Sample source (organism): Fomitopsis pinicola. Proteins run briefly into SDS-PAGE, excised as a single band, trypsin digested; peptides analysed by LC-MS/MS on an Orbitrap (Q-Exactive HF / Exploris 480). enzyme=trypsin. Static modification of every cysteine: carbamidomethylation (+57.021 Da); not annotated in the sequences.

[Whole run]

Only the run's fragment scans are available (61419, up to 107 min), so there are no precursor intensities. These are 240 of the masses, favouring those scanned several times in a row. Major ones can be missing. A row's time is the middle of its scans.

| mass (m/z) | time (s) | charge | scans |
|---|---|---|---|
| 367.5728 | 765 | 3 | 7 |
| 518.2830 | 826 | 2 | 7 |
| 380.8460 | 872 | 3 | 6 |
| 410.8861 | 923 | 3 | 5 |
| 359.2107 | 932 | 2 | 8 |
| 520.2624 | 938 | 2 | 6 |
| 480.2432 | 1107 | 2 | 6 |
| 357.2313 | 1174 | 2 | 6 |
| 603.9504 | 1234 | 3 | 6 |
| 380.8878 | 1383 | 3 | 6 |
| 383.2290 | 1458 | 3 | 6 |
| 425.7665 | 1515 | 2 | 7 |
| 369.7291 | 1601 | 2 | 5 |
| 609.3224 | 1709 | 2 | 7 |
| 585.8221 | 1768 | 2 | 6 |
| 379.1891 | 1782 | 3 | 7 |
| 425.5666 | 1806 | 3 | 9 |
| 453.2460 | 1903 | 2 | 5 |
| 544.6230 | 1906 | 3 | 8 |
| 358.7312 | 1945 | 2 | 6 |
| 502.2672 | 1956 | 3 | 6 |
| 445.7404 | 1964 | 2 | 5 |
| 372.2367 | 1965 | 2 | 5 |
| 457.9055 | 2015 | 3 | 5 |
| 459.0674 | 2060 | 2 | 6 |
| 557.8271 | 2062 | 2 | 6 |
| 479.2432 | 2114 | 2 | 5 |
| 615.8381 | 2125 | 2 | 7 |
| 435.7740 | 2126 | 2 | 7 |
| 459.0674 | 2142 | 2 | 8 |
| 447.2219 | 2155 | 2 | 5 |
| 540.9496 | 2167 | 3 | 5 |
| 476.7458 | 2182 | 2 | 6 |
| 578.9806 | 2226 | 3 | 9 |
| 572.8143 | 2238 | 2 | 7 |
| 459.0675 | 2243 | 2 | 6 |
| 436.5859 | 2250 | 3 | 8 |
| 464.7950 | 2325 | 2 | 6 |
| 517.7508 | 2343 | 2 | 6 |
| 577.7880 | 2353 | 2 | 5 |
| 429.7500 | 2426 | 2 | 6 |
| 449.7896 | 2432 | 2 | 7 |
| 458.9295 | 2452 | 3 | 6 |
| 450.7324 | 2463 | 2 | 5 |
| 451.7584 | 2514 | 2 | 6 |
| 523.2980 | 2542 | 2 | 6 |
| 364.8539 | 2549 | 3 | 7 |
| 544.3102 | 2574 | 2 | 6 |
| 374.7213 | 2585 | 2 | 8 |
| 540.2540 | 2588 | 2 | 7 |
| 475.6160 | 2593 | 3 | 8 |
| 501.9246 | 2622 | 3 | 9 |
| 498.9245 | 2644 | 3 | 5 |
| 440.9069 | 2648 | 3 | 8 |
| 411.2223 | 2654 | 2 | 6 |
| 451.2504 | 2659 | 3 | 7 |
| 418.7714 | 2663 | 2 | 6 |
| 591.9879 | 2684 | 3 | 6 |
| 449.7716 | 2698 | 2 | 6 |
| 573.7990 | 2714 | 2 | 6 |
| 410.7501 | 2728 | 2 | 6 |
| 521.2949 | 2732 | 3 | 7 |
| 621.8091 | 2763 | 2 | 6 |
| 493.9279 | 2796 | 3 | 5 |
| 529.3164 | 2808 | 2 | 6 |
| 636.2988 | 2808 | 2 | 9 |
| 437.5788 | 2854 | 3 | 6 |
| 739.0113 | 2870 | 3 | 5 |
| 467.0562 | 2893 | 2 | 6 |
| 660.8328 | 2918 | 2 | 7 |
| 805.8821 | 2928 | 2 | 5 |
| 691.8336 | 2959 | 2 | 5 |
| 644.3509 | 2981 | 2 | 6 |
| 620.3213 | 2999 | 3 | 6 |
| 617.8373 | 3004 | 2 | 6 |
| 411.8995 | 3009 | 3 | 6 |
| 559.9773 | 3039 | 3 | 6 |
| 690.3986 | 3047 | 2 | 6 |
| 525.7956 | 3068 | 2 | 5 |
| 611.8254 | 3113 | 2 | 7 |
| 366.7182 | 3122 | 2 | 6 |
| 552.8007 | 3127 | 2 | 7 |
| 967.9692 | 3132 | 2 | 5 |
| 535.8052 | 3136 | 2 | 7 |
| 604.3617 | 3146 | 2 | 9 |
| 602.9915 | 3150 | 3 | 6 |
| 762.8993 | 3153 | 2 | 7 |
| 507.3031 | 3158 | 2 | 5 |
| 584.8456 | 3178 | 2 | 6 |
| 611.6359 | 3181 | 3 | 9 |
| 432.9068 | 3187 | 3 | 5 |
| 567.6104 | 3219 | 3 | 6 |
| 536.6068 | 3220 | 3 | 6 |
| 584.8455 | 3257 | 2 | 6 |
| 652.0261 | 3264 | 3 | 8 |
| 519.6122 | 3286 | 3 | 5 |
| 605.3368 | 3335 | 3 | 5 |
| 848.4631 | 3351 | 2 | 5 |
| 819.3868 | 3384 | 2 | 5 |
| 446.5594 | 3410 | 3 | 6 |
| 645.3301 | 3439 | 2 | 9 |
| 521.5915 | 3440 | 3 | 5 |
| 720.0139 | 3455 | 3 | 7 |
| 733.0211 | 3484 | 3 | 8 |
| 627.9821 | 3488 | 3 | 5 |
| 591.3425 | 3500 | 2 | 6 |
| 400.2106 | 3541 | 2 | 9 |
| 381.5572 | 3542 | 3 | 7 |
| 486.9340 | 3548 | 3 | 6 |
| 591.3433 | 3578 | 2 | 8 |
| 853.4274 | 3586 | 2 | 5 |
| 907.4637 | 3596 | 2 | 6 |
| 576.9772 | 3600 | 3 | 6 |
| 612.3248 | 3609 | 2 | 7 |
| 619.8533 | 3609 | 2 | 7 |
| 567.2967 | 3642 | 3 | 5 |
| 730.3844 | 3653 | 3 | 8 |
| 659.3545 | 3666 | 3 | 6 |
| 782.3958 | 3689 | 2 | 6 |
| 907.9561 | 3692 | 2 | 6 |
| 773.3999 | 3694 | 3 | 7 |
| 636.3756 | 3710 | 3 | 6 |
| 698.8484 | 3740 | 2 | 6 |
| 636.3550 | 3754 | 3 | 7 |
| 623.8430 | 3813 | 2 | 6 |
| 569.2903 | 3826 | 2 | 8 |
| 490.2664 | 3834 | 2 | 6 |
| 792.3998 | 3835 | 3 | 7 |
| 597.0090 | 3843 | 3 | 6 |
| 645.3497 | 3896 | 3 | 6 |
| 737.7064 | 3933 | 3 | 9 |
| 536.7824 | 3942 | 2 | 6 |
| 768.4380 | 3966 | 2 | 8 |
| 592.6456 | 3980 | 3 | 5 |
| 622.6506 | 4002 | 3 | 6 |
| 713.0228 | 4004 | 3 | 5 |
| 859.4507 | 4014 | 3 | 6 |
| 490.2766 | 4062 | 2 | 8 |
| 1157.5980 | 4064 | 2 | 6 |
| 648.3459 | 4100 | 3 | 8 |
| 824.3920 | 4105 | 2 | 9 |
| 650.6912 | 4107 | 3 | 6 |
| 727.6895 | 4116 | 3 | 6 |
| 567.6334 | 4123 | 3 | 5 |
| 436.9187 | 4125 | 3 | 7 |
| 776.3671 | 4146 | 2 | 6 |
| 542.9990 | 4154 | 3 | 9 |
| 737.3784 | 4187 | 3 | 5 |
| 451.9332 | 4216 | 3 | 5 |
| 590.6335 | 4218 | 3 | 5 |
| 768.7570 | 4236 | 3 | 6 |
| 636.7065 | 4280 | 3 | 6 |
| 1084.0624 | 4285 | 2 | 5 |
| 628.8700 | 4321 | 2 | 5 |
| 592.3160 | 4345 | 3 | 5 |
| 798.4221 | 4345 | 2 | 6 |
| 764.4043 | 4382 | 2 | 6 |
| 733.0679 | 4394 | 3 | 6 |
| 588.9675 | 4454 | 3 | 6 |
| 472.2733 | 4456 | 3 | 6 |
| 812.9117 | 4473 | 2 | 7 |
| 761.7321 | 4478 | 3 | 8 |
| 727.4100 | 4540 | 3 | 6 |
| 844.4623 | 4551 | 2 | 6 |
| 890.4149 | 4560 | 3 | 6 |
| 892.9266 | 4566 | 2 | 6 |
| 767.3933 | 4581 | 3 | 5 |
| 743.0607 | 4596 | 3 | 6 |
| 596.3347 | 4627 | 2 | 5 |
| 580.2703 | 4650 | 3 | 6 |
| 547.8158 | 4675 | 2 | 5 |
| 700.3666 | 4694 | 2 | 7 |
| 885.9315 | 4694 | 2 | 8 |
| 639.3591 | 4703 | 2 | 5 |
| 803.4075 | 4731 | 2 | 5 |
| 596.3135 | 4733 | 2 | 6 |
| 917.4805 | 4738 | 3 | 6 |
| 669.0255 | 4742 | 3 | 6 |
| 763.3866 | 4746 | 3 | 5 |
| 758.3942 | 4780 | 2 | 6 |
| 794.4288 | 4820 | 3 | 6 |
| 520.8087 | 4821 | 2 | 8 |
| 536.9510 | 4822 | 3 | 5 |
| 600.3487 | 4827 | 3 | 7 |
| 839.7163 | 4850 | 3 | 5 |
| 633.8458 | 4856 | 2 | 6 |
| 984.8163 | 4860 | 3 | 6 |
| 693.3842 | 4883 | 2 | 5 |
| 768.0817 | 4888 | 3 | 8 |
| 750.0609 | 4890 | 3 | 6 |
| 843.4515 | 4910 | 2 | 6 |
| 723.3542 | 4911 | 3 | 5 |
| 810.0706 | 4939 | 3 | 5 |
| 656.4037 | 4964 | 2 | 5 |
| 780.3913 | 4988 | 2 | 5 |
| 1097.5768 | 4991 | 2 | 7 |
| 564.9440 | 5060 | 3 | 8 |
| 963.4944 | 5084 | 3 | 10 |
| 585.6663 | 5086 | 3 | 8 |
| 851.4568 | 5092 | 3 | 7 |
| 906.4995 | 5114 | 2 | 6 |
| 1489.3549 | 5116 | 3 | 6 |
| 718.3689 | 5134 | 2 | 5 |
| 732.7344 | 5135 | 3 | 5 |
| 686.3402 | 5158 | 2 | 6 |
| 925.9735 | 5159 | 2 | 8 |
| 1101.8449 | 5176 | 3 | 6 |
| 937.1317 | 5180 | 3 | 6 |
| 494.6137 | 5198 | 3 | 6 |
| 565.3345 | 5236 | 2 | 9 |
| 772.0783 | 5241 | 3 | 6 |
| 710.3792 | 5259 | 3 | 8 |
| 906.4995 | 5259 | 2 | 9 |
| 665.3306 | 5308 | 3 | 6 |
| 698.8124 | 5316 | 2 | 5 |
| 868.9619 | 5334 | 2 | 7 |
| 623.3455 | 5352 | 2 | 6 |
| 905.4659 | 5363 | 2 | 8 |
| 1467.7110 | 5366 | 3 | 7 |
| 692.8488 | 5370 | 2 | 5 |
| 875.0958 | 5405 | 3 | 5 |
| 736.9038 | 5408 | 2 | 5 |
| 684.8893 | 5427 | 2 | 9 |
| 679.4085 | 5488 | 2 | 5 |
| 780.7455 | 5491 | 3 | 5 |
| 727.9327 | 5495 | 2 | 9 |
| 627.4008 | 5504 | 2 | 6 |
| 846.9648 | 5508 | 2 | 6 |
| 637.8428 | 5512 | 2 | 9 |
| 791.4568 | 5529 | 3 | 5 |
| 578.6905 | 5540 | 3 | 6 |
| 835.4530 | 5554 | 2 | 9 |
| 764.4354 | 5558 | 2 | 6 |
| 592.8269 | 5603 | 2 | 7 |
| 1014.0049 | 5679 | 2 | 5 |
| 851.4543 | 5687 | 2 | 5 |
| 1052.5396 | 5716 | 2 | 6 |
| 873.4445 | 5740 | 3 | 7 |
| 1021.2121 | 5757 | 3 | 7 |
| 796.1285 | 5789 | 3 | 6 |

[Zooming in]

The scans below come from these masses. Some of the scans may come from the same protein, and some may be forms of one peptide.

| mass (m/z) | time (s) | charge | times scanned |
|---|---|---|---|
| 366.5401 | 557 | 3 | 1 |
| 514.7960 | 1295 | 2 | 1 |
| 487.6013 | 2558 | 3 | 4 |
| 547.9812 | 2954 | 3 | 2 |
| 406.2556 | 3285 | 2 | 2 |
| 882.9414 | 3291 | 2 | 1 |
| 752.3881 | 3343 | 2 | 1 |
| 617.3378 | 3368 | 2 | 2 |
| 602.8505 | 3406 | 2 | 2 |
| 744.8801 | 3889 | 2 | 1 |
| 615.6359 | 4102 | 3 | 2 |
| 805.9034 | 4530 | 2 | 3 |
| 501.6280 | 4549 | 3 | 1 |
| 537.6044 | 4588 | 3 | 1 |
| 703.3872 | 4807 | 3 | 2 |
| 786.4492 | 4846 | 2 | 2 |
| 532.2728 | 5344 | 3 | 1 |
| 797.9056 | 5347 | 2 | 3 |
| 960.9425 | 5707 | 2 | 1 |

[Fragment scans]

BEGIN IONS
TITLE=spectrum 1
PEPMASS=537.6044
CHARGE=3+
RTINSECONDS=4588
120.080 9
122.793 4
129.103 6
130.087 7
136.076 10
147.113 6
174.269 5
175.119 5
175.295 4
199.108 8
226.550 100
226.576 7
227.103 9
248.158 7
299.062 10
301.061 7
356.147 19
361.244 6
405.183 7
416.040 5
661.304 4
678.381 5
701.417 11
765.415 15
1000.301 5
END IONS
Fragment assignments: 147.11 [y1], 248.16 [y2], 361.24 [y3], 678.38 [y6], 765.42 [y7], 129.10 [y1-H2O], 130.09 [y1-NH3], 701.42 [y7-CH4SO], 120.08 [Imm-F]
Best candidate: EFTPEEISAM[Oxidation]VLTK
Probability: 0.90
Source protein: non-chaperonin molecular chaperone ATPase (DAEQUDRAFT_729877, A0A165NBA2, Daedalea quercina)

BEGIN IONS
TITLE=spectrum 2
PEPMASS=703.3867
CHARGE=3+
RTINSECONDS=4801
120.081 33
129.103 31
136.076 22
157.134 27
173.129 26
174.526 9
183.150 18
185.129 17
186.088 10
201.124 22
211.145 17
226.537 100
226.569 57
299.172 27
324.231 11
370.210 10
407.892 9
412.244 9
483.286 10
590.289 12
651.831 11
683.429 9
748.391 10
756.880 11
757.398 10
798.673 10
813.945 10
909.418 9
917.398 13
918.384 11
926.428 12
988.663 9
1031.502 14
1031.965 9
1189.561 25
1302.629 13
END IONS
Fragment assignments: 1031.50 [y9], 1189.56 [y11], 1302.63 [y12], 651.83 [y12^2+], 756.88 [y14^2+], 185.13 [b2], 299.17 [b3], 370.21 [b4], 483.29 [b5], 129.10 [y1-H2O], 748.39 [y14-NH3^2+], 157.13 [a2], 324.23 [internal ILP], 136.08 [Imm-Y]
Best candidate: ALNAILPLISAGQAYEAHQK
Probability: 0.90
Source protein: Cytoplasmic protein (FOMPIDRAFT_1044932, S8EN56, Fomitopsis schrenkii)

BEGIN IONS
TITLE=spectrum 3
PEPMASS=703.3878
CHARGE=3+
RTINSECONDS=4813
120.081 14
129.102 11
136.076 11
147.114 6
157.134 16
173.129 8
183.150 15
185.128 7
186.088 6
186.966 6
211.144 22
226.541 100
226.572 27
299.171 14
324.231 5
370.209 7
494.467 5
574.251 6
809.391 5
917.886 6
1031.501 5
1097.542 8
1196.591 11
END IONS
The same precursor as scan 2 and at about the same time. Shared peaks include that scan's b2, b3, b4 and y9.
Fragment assignments: 147.11 [y1], 1031.50 [y9], 185.13 [b2], 299.17 [b3], 370.21 [b4], 129.10 [y1-H2O], 157.13 [a2], 324.23 [internal ILP], 136.08 [Imm-Y]
Best candidate: ALNAILPLISAGQAYEAHQK
Probability: 0.90
Source protein: Cytoplasmic protein (FOMPIDRAFT_1044932, S8EN56, Fomitopsis schrenkii)

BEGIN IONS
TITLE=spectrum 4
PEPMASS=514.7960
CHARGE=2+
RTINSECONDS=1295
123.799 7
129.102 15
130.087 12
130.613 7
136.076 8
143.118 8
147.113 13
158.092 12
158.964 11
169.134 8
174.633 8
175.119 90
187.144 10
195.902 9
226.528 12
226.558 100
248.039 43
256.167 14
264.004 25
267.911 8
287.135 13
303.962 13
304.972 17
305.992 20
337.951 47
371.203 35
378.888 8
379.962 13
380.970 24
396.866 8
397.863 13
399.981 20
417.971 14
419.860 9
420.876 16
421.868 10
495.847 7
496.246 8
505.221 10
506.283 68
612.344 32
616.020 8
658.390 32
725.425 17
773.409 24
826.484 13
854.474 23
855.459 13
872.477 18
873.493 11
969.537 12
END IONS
Fragment assignments: 175.12 [y1], 658.39 [y6], 773.41 [y7], 872.48 [y8], 371.20 [b3], 612.34 [b6], 725.43 [b7], 854.47 [b8], 158.09 [y1-NH3], 287.14 [y2-NH3], 855.46 [y8-NH3], 496.25 [b5-NH3], 506.28 [parent-NH3^2+]
Best candidate: RVDAAVLER
Probability: 0.99
Source protein: Tryptophan--tRNA ligase, cytoplasmic (FOMPIDRAFT_1148727, S8E1C6, Fomitopsis schrenkii)

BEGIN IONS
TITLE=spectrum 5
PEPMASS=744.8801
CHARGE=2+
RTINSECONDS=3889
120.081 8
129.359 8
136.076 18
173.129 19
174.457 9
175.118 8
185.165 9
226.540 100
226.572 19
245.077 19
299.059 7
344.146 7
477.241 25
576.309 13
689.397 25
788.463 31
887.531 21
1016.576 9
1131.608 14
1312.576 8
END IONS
Fragment assignments: 175.12 [y1], 477.24 [y5], 576.31 [y6], 689.40 [y7], 788.46 [y8], 887.53 [y9], 1016.58 [y10], 1131.61 [y11], 245.08 [b2], 344.15 [internal DID]
Best candidate: EDIDEVVLVGGSTR
Probability: 0.99
Source protein: non-chaperonin molecular chaperone ATPase (DAEQUDRAFT_729877, A0A165NBA2, Daedalea quercina)

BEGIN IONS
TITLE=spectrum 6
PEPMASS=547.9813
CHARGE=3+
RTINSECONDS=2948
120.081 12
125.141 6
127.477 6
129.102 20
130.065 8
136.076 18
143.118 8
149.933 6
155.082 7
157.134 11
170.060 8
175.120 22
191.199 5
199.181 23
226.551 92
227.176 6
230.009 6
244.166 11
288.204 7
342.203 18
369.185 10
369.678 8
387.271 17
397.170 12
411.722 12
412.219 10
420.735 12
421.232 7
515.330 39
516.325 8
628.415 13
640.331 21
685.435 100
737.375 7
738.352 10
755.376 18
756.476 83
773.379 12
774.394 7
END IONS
Fragment assignments: 175.12 [y1], 288.20 [y2], 387.27 [y3], 515.33 [y4], 628.42 [y5], 685.44 [y6], 756.48 [y7], 773.38 [b8], 412.22 [b4-NH3], 755.38 [b8-H2O]
Best candidate: QATKDAGTIAGLQVLR
Probability: 0.99
Source protein: non-chaperonin molecular chaperone ATPase (DAEQUDRAFT_729877, A0A165NBA2, Daedalea quercina)

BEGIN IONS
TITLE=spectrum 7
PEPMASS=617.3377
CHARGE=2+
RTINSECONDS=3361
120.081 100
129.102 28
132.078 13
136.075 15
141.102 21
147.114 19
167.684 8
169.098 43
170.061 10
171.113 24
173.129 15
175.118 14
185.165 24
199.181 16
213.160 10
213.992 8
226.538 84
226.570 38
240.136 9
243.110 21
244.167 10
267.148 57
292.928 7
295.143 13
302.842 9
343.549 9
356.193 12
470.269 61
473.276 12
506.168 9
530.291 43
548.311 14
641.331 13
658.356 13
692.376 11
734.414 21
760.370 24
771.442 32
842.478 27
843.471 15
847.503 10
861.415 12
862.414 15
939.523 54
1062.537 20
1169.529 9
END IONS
Fragment assignments: 147.11 [y1], 473.28 [y4], 530.29 [y5], 658.36 [y6], 771.44 [y7], 842.48 [y8], 939.52 [y9], 470.27 [y9^2+], 295.14 [b2], 129.10 [y1-H2O], 641.33 [y6-NH3], 267.15 [a2], 141.10 [internal PA-CO], 169.10 [internal PA], 120.08 [Imm-F]
Best candidate: FFPALQGPQTK
Probability: 0.99
Source protein: Tryptophan--tRNA ligase, cytoplasmic (FOMPIDRAFT_1148727, S8E1C6, Fomitopsis schrenkii)

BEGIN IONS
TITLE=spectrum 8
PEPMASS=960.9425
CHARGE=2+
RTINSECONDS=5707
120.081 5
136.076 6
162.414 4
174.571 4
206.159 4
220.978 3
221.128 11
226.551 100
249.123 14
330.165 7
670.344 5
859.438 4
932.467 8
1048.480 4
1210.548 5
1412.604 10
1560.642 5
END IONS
Fragment assignments: 932.47 [y8], 1210.55 [y10], 1412.60 [y12], 249.12 [b2], 221.13 [a2], 120.08 [Imm-F], 136.08 [Imm-Y]
Best candidate: TFIFSDYDYVGGAFYR
Probability: 0.90
Source protein: Tryptophan--tRNA ligase, cytoplasmic (FOMPIDRAFT_1148727, S8E1C6, Fomitopsis schrenkii)

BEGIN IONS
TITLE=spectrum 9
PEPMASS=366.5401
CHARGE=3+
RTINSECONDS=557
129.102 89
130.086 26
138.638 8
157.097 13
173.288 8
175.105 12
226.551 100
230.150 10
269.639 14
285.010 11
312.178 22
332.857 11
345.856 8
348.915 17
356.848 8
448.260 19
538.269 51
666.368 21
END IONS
Fragment assignments: 312.18 [y2], 538.27 [y4], 269.64 [y4^2+], 666.37 [y5], 448.26 [y7^2+], 332.86 [y8^3+], 175.11 [a2]
Best candidate: TTTKKPEHR
Probability: 0.99
Source protein: rRNA adenine N(6)-methyltransferase (FOMPIDRAFT_1025135, S8DVS5, Fomitopsis schrenkii)

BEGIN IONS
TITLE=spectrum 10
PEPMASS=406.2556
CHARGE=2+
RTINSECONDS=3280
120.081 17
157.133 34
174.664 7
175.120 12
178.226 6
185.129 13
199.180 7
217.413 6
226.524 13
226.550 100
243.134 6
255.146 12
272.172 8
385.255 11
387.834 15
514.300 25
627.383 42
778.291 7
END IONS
Fragment assignments: 175.12 [y1], 272.17 [y2], 385.26 [y3], 514.30 [y4], 627.38 [y5], 185.13 [b2], 255.15 [y2-NH3], 157.13 [a2], 243.13 [internal LE]
Best candidate: ALLELPR
Probability: 0.90
Source protein: rRNA adenine N(6)-methyltransferase (FOMPIDRAFT_1025135, S8DVS5, Fomitopsis schrenkii)

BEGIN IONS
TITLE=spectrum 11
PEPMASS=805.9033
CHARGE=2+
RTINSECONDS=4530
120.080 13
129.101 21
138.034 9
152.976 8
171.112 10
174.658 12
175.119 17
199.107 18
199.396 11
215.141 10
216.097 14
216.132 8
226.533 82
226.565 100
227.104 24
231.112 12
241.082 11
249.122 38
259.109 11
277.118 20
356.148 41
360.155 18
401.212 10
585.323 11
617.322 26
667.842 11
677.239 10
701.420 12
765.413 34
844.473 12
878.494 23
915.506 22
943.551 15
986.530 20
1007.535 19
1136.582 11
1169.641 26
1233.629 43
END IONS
Fragment assignments: 765.41 [y7], 878.49 [y8], 1007.54 [y9], 1136.58 [y10], 1233.63 [y11], 617.32 [y11^2+], 667.84 [y12^2+], 277.12 [b2], 129.10 [y1-H2O], 1169.64 [y11-CH4SO], 585.32 [y11-CH4SO^2+], 259.11 [b2-H2O], 360.16 [b3-H2O], 249.12 [a2], 120.08 [Imm-F]
Best candidate: EFTPEEISAM[Oxidation]VLTK
Probability: 0.90
Source protein: non-chaperonin molecular chaperone ATPase (DAEQUDRAFT_729877, A0A165NBA2, Daedalea quercina)

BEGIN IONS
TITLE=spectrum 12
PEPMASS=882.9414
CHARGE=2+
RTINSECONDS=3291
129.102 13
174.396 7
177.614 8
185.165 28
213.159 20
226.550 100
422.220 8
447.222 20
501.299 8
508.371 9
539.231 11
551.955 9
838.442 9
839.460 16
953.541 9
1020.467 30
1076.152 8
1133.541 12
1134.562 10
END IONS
Fragment assignments: 447.22 [y5], 1020.47 [y11], 1133.54 [y12], 213.16 [b2], 129.10 [y1-H2O], 185.17 [a2]
Best candidate: LVANSFLGDQSSVGGEGK
Probability: 0.60
Other contenders: other, probability 0.40
Source protein: rRNA adenine N(6)-methyltransferase (FOMPIDRAFT_1025135, S8DVS5, Fomitopsis schrenkii), if the peptide is right

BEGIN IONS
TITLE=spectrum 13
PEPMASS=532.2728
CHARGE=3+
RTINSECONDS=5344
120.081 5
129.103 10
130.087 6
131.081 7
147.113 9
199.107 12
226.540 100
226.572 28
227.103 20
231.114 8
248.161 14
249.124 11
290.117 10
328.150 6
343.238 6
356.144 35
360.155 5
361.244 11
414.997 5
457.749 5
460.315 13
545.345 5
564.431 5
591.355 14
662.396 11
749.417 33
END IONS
Against scan 1, this peptide measures about 15.99 Da lighter. The peaks in common include scan 1's y1, y2 and y3. Moved by the same mass: that scan's y6 to 662.40, y7 to 749.42.
Fragment assignments: 147.11 [y1], 248.16 [y2], 361.24 [y3], 460.32 [y4], 591.36 [y5], 662.40 [y6], 749.42 [y7], 129.10 [y1-H2O], 130.09 [y1-NH3], 343.24 [y3-H2O], 360.16 [b3-H2O], 249.12 [a2], 290.12 [internal SAM], 328.15 [internal TPE], 356.14 [internal PEE], 120.08 [Imm-F]
Best candidate: EFTPEEISAMVLTK
Probability: 0.99
Source protein: non-chaperonin molecular chaperone ATPase (DAEQUDRAFT_729877, A0A165NBA2, Daedalea quercina)

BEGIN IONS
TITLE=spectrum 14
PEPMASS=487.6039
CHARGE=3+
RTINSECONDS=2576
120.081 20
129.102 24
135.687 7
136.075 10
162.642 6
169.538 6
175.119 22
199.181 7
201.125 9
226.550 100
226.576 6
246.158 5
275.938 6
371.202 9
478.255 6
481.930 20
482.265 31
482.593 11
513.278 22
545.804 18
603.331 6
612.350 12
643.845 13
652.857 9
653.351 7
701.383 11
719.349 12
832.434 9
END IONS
Relative to scan 4, this peptide measures about 432.21 Da heavier. The peaks in common include that scan's b3, b6 and y1.
Fragment assignments: 175.12 [y1], 545.80 [y9^2+], 652.86 [y11^2+], 371.20 [b3], 513.28 [b5], 612.35 [b6], 643.85 [b11^2+], 719.35 [y5-NH3], 832.43 [y6-NH3], 120.08 [b2-NH3^2+], 481.93 [parent-NH3^3+], 482.27 [parent-NH3^3+ M+1]
Best candidate: RVDAAVLERFER
Probability: 0.90
Source protein: Tryptophan--tRNA ligase, cytoplasmic (FOMPIDRAFT_1148727, S8E1C6, Fomitopsis schrenkii)

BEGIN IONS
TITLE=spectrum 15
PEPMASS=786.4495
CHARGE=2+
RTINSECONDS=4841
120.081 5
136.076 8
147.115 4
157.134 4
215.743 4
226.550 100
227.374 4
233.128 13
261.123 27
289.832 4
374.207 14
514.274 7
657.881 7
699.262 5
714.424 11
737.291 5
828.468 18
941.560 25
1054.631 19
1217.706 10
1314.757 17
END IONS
Fragment assignments: 714.42 [y7], 828.47 [y8], 941.56 [y9], 1054.63 [y10], 1217.71 [y11], 1314.76 [y12], 657.88 [y12^2+], 374.21 [internal PYL], 136.08 [Imm-Y]
Best candidate: GTVPYLLNGNILAAR
Probability: 0.90
Source protein: Cytoplasmic protein (FOMPIDRAFT_1044932, S8EN56, Fomitopsis schrenkii)

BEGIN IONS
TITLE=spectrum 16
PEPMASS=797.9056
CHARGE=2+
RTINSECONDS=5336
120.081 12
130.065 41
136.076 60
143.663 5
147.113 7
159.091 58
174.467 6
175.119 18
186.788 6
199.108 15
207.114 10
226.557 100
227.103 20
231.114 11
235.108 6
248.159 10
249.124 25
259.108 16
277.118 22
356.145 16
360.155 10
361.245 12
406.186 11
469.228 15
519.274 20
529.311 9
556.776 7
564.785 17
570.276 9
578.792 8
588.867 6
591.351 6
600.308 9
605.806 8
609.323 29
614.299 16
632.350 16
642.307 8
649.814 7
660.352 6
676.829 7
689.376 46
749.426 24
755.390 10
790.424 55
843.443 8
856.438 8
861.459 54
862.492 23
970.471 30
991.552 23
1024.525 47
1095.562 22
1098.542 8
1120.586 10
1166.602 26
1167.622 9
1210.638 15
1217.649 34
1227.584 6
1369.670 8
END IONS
Same neutral mass as scan 13, in a different charge state and at about the same time. The peaks in common include scan 13's y1, y2, y3, y5 and y7.
Fragment assignments: 147.11 [y1], 248.16 [y2], 361.25 [y3], 591.35 [y5], 749.43 [y7], 862.49 [y8], 991.55 [y9], 1120.59 [y10], 1217.65 [y11], 609.32 [y11^2+], 277.12 [b2], 259.11 [b2-H2O], 360.16 [b3-H2O], 249.12 [a2], 356.15 [internal PEE], 469.23 [internal PEEI], 120.08 [Imm-F]
Best candidate: EFTPEEISAMVLTK
Probability: 0.99
Source protein: non-chaperonin molecular chaperone ATPase (DAEQUDRAFT_729877, A0A165NBA2, Daedalea quercina)
Apparently also in the isolation window: YGINHGLTNWAAAYATGLLCAR (3+, m/z 798.40): 175.12 [y1], 406.19 [y3], 519.27 [y4], 632.35 [y5], 689.38 [y6], 790.42 [y7], 861.46 [y8], 970.47 [b9], 1024.53 [y9], 1095.56 [y10], 1166.60 [y11], 1227.58 [b11], 1369.67 [b13]

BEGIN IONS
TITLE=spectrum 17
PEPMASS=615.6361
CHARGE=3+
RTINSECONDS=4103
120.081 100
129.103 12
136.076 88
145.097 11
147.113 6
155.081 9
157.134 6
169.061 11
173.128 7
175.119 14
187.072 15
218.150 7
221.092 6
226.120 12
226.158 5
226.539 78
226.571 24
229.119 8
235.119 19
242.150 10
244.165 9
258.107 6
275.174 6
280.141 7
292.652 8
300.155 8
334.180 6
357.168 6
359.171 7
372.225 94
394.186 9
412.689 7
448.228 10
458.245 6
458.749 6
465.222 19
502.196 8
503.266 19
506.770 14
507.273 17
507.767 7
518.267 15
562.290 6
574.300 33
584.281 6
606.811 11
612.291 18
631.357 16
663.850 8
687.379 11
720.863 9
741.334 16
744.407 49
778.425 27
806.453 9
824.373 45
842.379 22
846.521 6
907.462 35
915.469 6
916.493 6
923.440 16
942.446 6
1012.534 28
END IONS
Fragment assignments: 175.12 [y1], 518.27 [y5], 631.36 [y6], 778.43 [y7], 915.47 [y8], 458.25 [y8^2+], 1012.53 [y9], 506.77 [y9^2+], 606.81 [y11^2+], 720.86 [y13^2+], 187.07 [b2], 258.11 [b3], 562.29 [y10-H2O^2+], 169.06 [b2-H2O], 502.20 [b5-H2O], 300.16 [internal DLA], 120.08 [Imm-F], 458.75 [y8^2+ M+1], 507.27 [y9^2+ M+1]
Best candidate: EGAFDLAEPHFLASGQR
Probability: 0.99
Source protein: Cytoplasmic protein (FOMPIDRAFT_1044932, S8EN56, Fomitopsis schrenkii)

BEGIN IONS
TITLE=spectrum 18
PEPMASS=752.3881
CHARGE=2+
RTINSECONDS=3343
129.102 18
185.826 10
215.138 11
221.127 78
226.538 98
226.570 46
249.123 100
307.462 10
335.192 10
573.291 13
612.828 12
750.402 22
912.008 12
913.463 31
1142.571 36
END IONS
Fragment assignments: 335.19 [y3], 750.40 [y7], 913.46 [y8], 1142.57 [y10], 249.12 [b2], 129.10 [y1-H2O], 221.13 [a2], 215.14 [internal IT]
Best candidate: TFITQYSSQITSK
Probability: 0.90
Source protein: Cytoplasmic protein (FOMPIDRAFT_1044932, S8EN56, Fomitopsis schrenkii)

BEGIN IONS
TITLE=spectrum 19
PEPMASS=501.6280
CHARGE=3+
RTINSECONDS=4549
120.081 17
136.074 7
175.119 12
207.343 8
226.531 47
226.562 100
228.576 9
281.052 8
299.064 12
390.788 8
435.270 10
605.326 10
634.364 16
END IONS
Fragment assignments: 175.12 [y1], 435.27 [y3], 634.36 [y5], 120.08 [Imm-F]
Best candidate: SIKGEQLIAQLFR
Probability: 0.80
Other contenders: other, probability 0.20
Source protein: rRNA adenine N(6)-methyltransferase (FOMPIDRAFT_1025135, S8DVS5, Fomitopsis schrenkii), if the peptide is right

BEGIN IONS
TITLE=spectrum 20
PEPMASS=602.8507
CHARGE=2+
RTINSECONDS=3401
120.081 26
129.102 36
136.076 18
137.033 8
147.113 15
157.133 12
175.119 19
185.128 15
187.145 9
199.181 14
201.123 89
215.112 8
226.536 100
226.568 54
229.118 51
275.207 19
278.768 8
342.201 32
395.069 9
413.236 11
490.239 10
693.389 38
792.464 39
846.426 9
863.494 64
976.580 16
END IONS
Fragment assignments: 147.11 [y1], 275.21 [y2], 693.39 [y6], 792.46 [y7], 863.49 [y8], 976.58 [y9], 229.12 [b2], 342.20 [b3], 413.24 [b4], 129.10 [y1-H2O], 201.12 [a2], 157.13 [internal IA-CO], 185.13 [internal IA], 120.08 [Imm-F]
Best candidate: DIIAVGFDVKK
Probability: 0.99
Source protein: Tryptophan--tRNA ligase, cytoplasmic (FOMPIDRAFT_1148727, S8E1C6, Fomitopsis schrenkii)

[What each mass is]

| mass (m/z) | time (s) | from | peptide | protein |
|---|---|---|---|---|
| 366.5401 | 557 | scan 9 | TTTKKPEHR | rRNA adenine N(6)-methyltransferase (S8DVS5) |
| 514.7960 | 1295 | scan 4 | RVDAAVLER | Tryptophan--tRNA ligase, cytoplasmic (S8E1C6) |
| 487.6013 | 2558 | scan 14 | RVDAAVLERFER | Tryptophan--tRNA ligase, cytoplasmic (S8E1C6) |
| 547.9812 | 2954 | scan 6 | QATKDAGTIAGLQVLR | non-chaperonin molecular chaperone ATPase (A0A165NBA2) |
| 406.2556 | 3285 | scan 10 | ALLELPR | rRNA adenine N(6)-methyltransferase (S8DVS5) |
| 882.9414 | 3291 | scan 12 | LVANSFLGDQSSVGGEGK (uncertain) | rRNA adenine N(6)-methyltransferase (S8DVS5), if the peptide is right |
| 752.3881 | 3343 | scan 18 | TFITQYSSQITSK | Cytoplasmic protein (S8EN56) |
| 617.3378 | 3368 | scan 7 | FFPALQGPQTK | Tryptophan--tRNA ligase, cytoplasmic (S8E1C6) |
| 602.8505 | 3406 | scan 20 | DIIAVGFDVKK | Tryptophan--tRNA ligase, cytoplasmic (S8E1C6) |
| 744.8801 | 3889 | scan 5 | EDIDEVVLVGGSTR | non-chaperonin molecular chaperone ATPase (A0A165NBA2) |
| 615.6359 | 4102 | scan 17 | EGAFDLAEPHFLASGQR | Cytoplasmic protein (S8EN56) |
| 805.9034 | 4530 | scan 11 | EFTPEEISAM[Oxidation]VLTK | non-chaperonin molecular chaperone ATPase (A0A165NBA2) |
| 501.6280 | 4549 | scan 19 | SIKGEQLIAQLFR (uncertain) | rRNA adenine N(6)-methyltransferase (S8DVS5), if the peptide is right |
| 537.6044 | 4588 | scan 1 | EFTPEEISAM[Oxidation]VLTK | non-chaperonin molecular chaperone ATPase (A0A165NBA2) |
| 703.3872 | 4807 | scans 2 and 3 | ALNAILPLISAGQAYEAHQK | Cytoplasmic protein (S8EN56) |
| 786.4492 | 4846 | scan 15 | GTVPYLLNGNILAAR | Cytoplasmic protein (S8EN56) |
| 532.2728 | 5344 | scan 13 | EFTPEEISAMVLTK | non-chaperonin molecular chaperone ATPase (A0A165NBA2) |
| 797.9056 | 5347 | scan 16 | EFTPEEISAMVLTK | non-chaperonin molecular chaperone ATPase (A0A165NBA2) |
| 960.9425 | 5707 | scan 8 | TFIFSDYDYVGGAFYR | Tryptophan--tRNA ligase, cytoplasmic (S8E1C6) |

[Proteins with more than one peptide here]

- Scans 1, 5, 6, 11, 13 and 16: 3 peptides of non-chaperonin molecular chaperone ATPase (DAEQUDRAFT_729877, A0A165NBA2, Daedalea quercina). These scans cover residues 157-170, 200-215 and 372-385 of its 675 residues.
- Scans 2, 3, 15, 17 and 18: 4 peptides of Cytoplasmic protein (FOMPIDRAFT_1044932, S8EN56, Fomitopsis schrenkii). These scans cover residues 12-31, 143-159 and 186-213 of its 350 residues.
- Scans 4, 7, 8, 14 and 20: 5 peptides of Tryptophan--tRNA ligase, cytoplasmic (FOMPIDRAFT_1148727, S8E1C6, Fomitopsis schrenkii). These scans cover residues 88-99, 199-225 and 315-325 of its 456 residues.
- Scans 9 and 10: 2 peptides of rRNA adenine N(6)-methyltransferase (FOMPIDRAFT_1025135, S8DVS5, Fomitopsis schrenkii). These scans cover residues 96-102 and 263-271 of its 391 residues. Scans 12 and 19 may belong here too.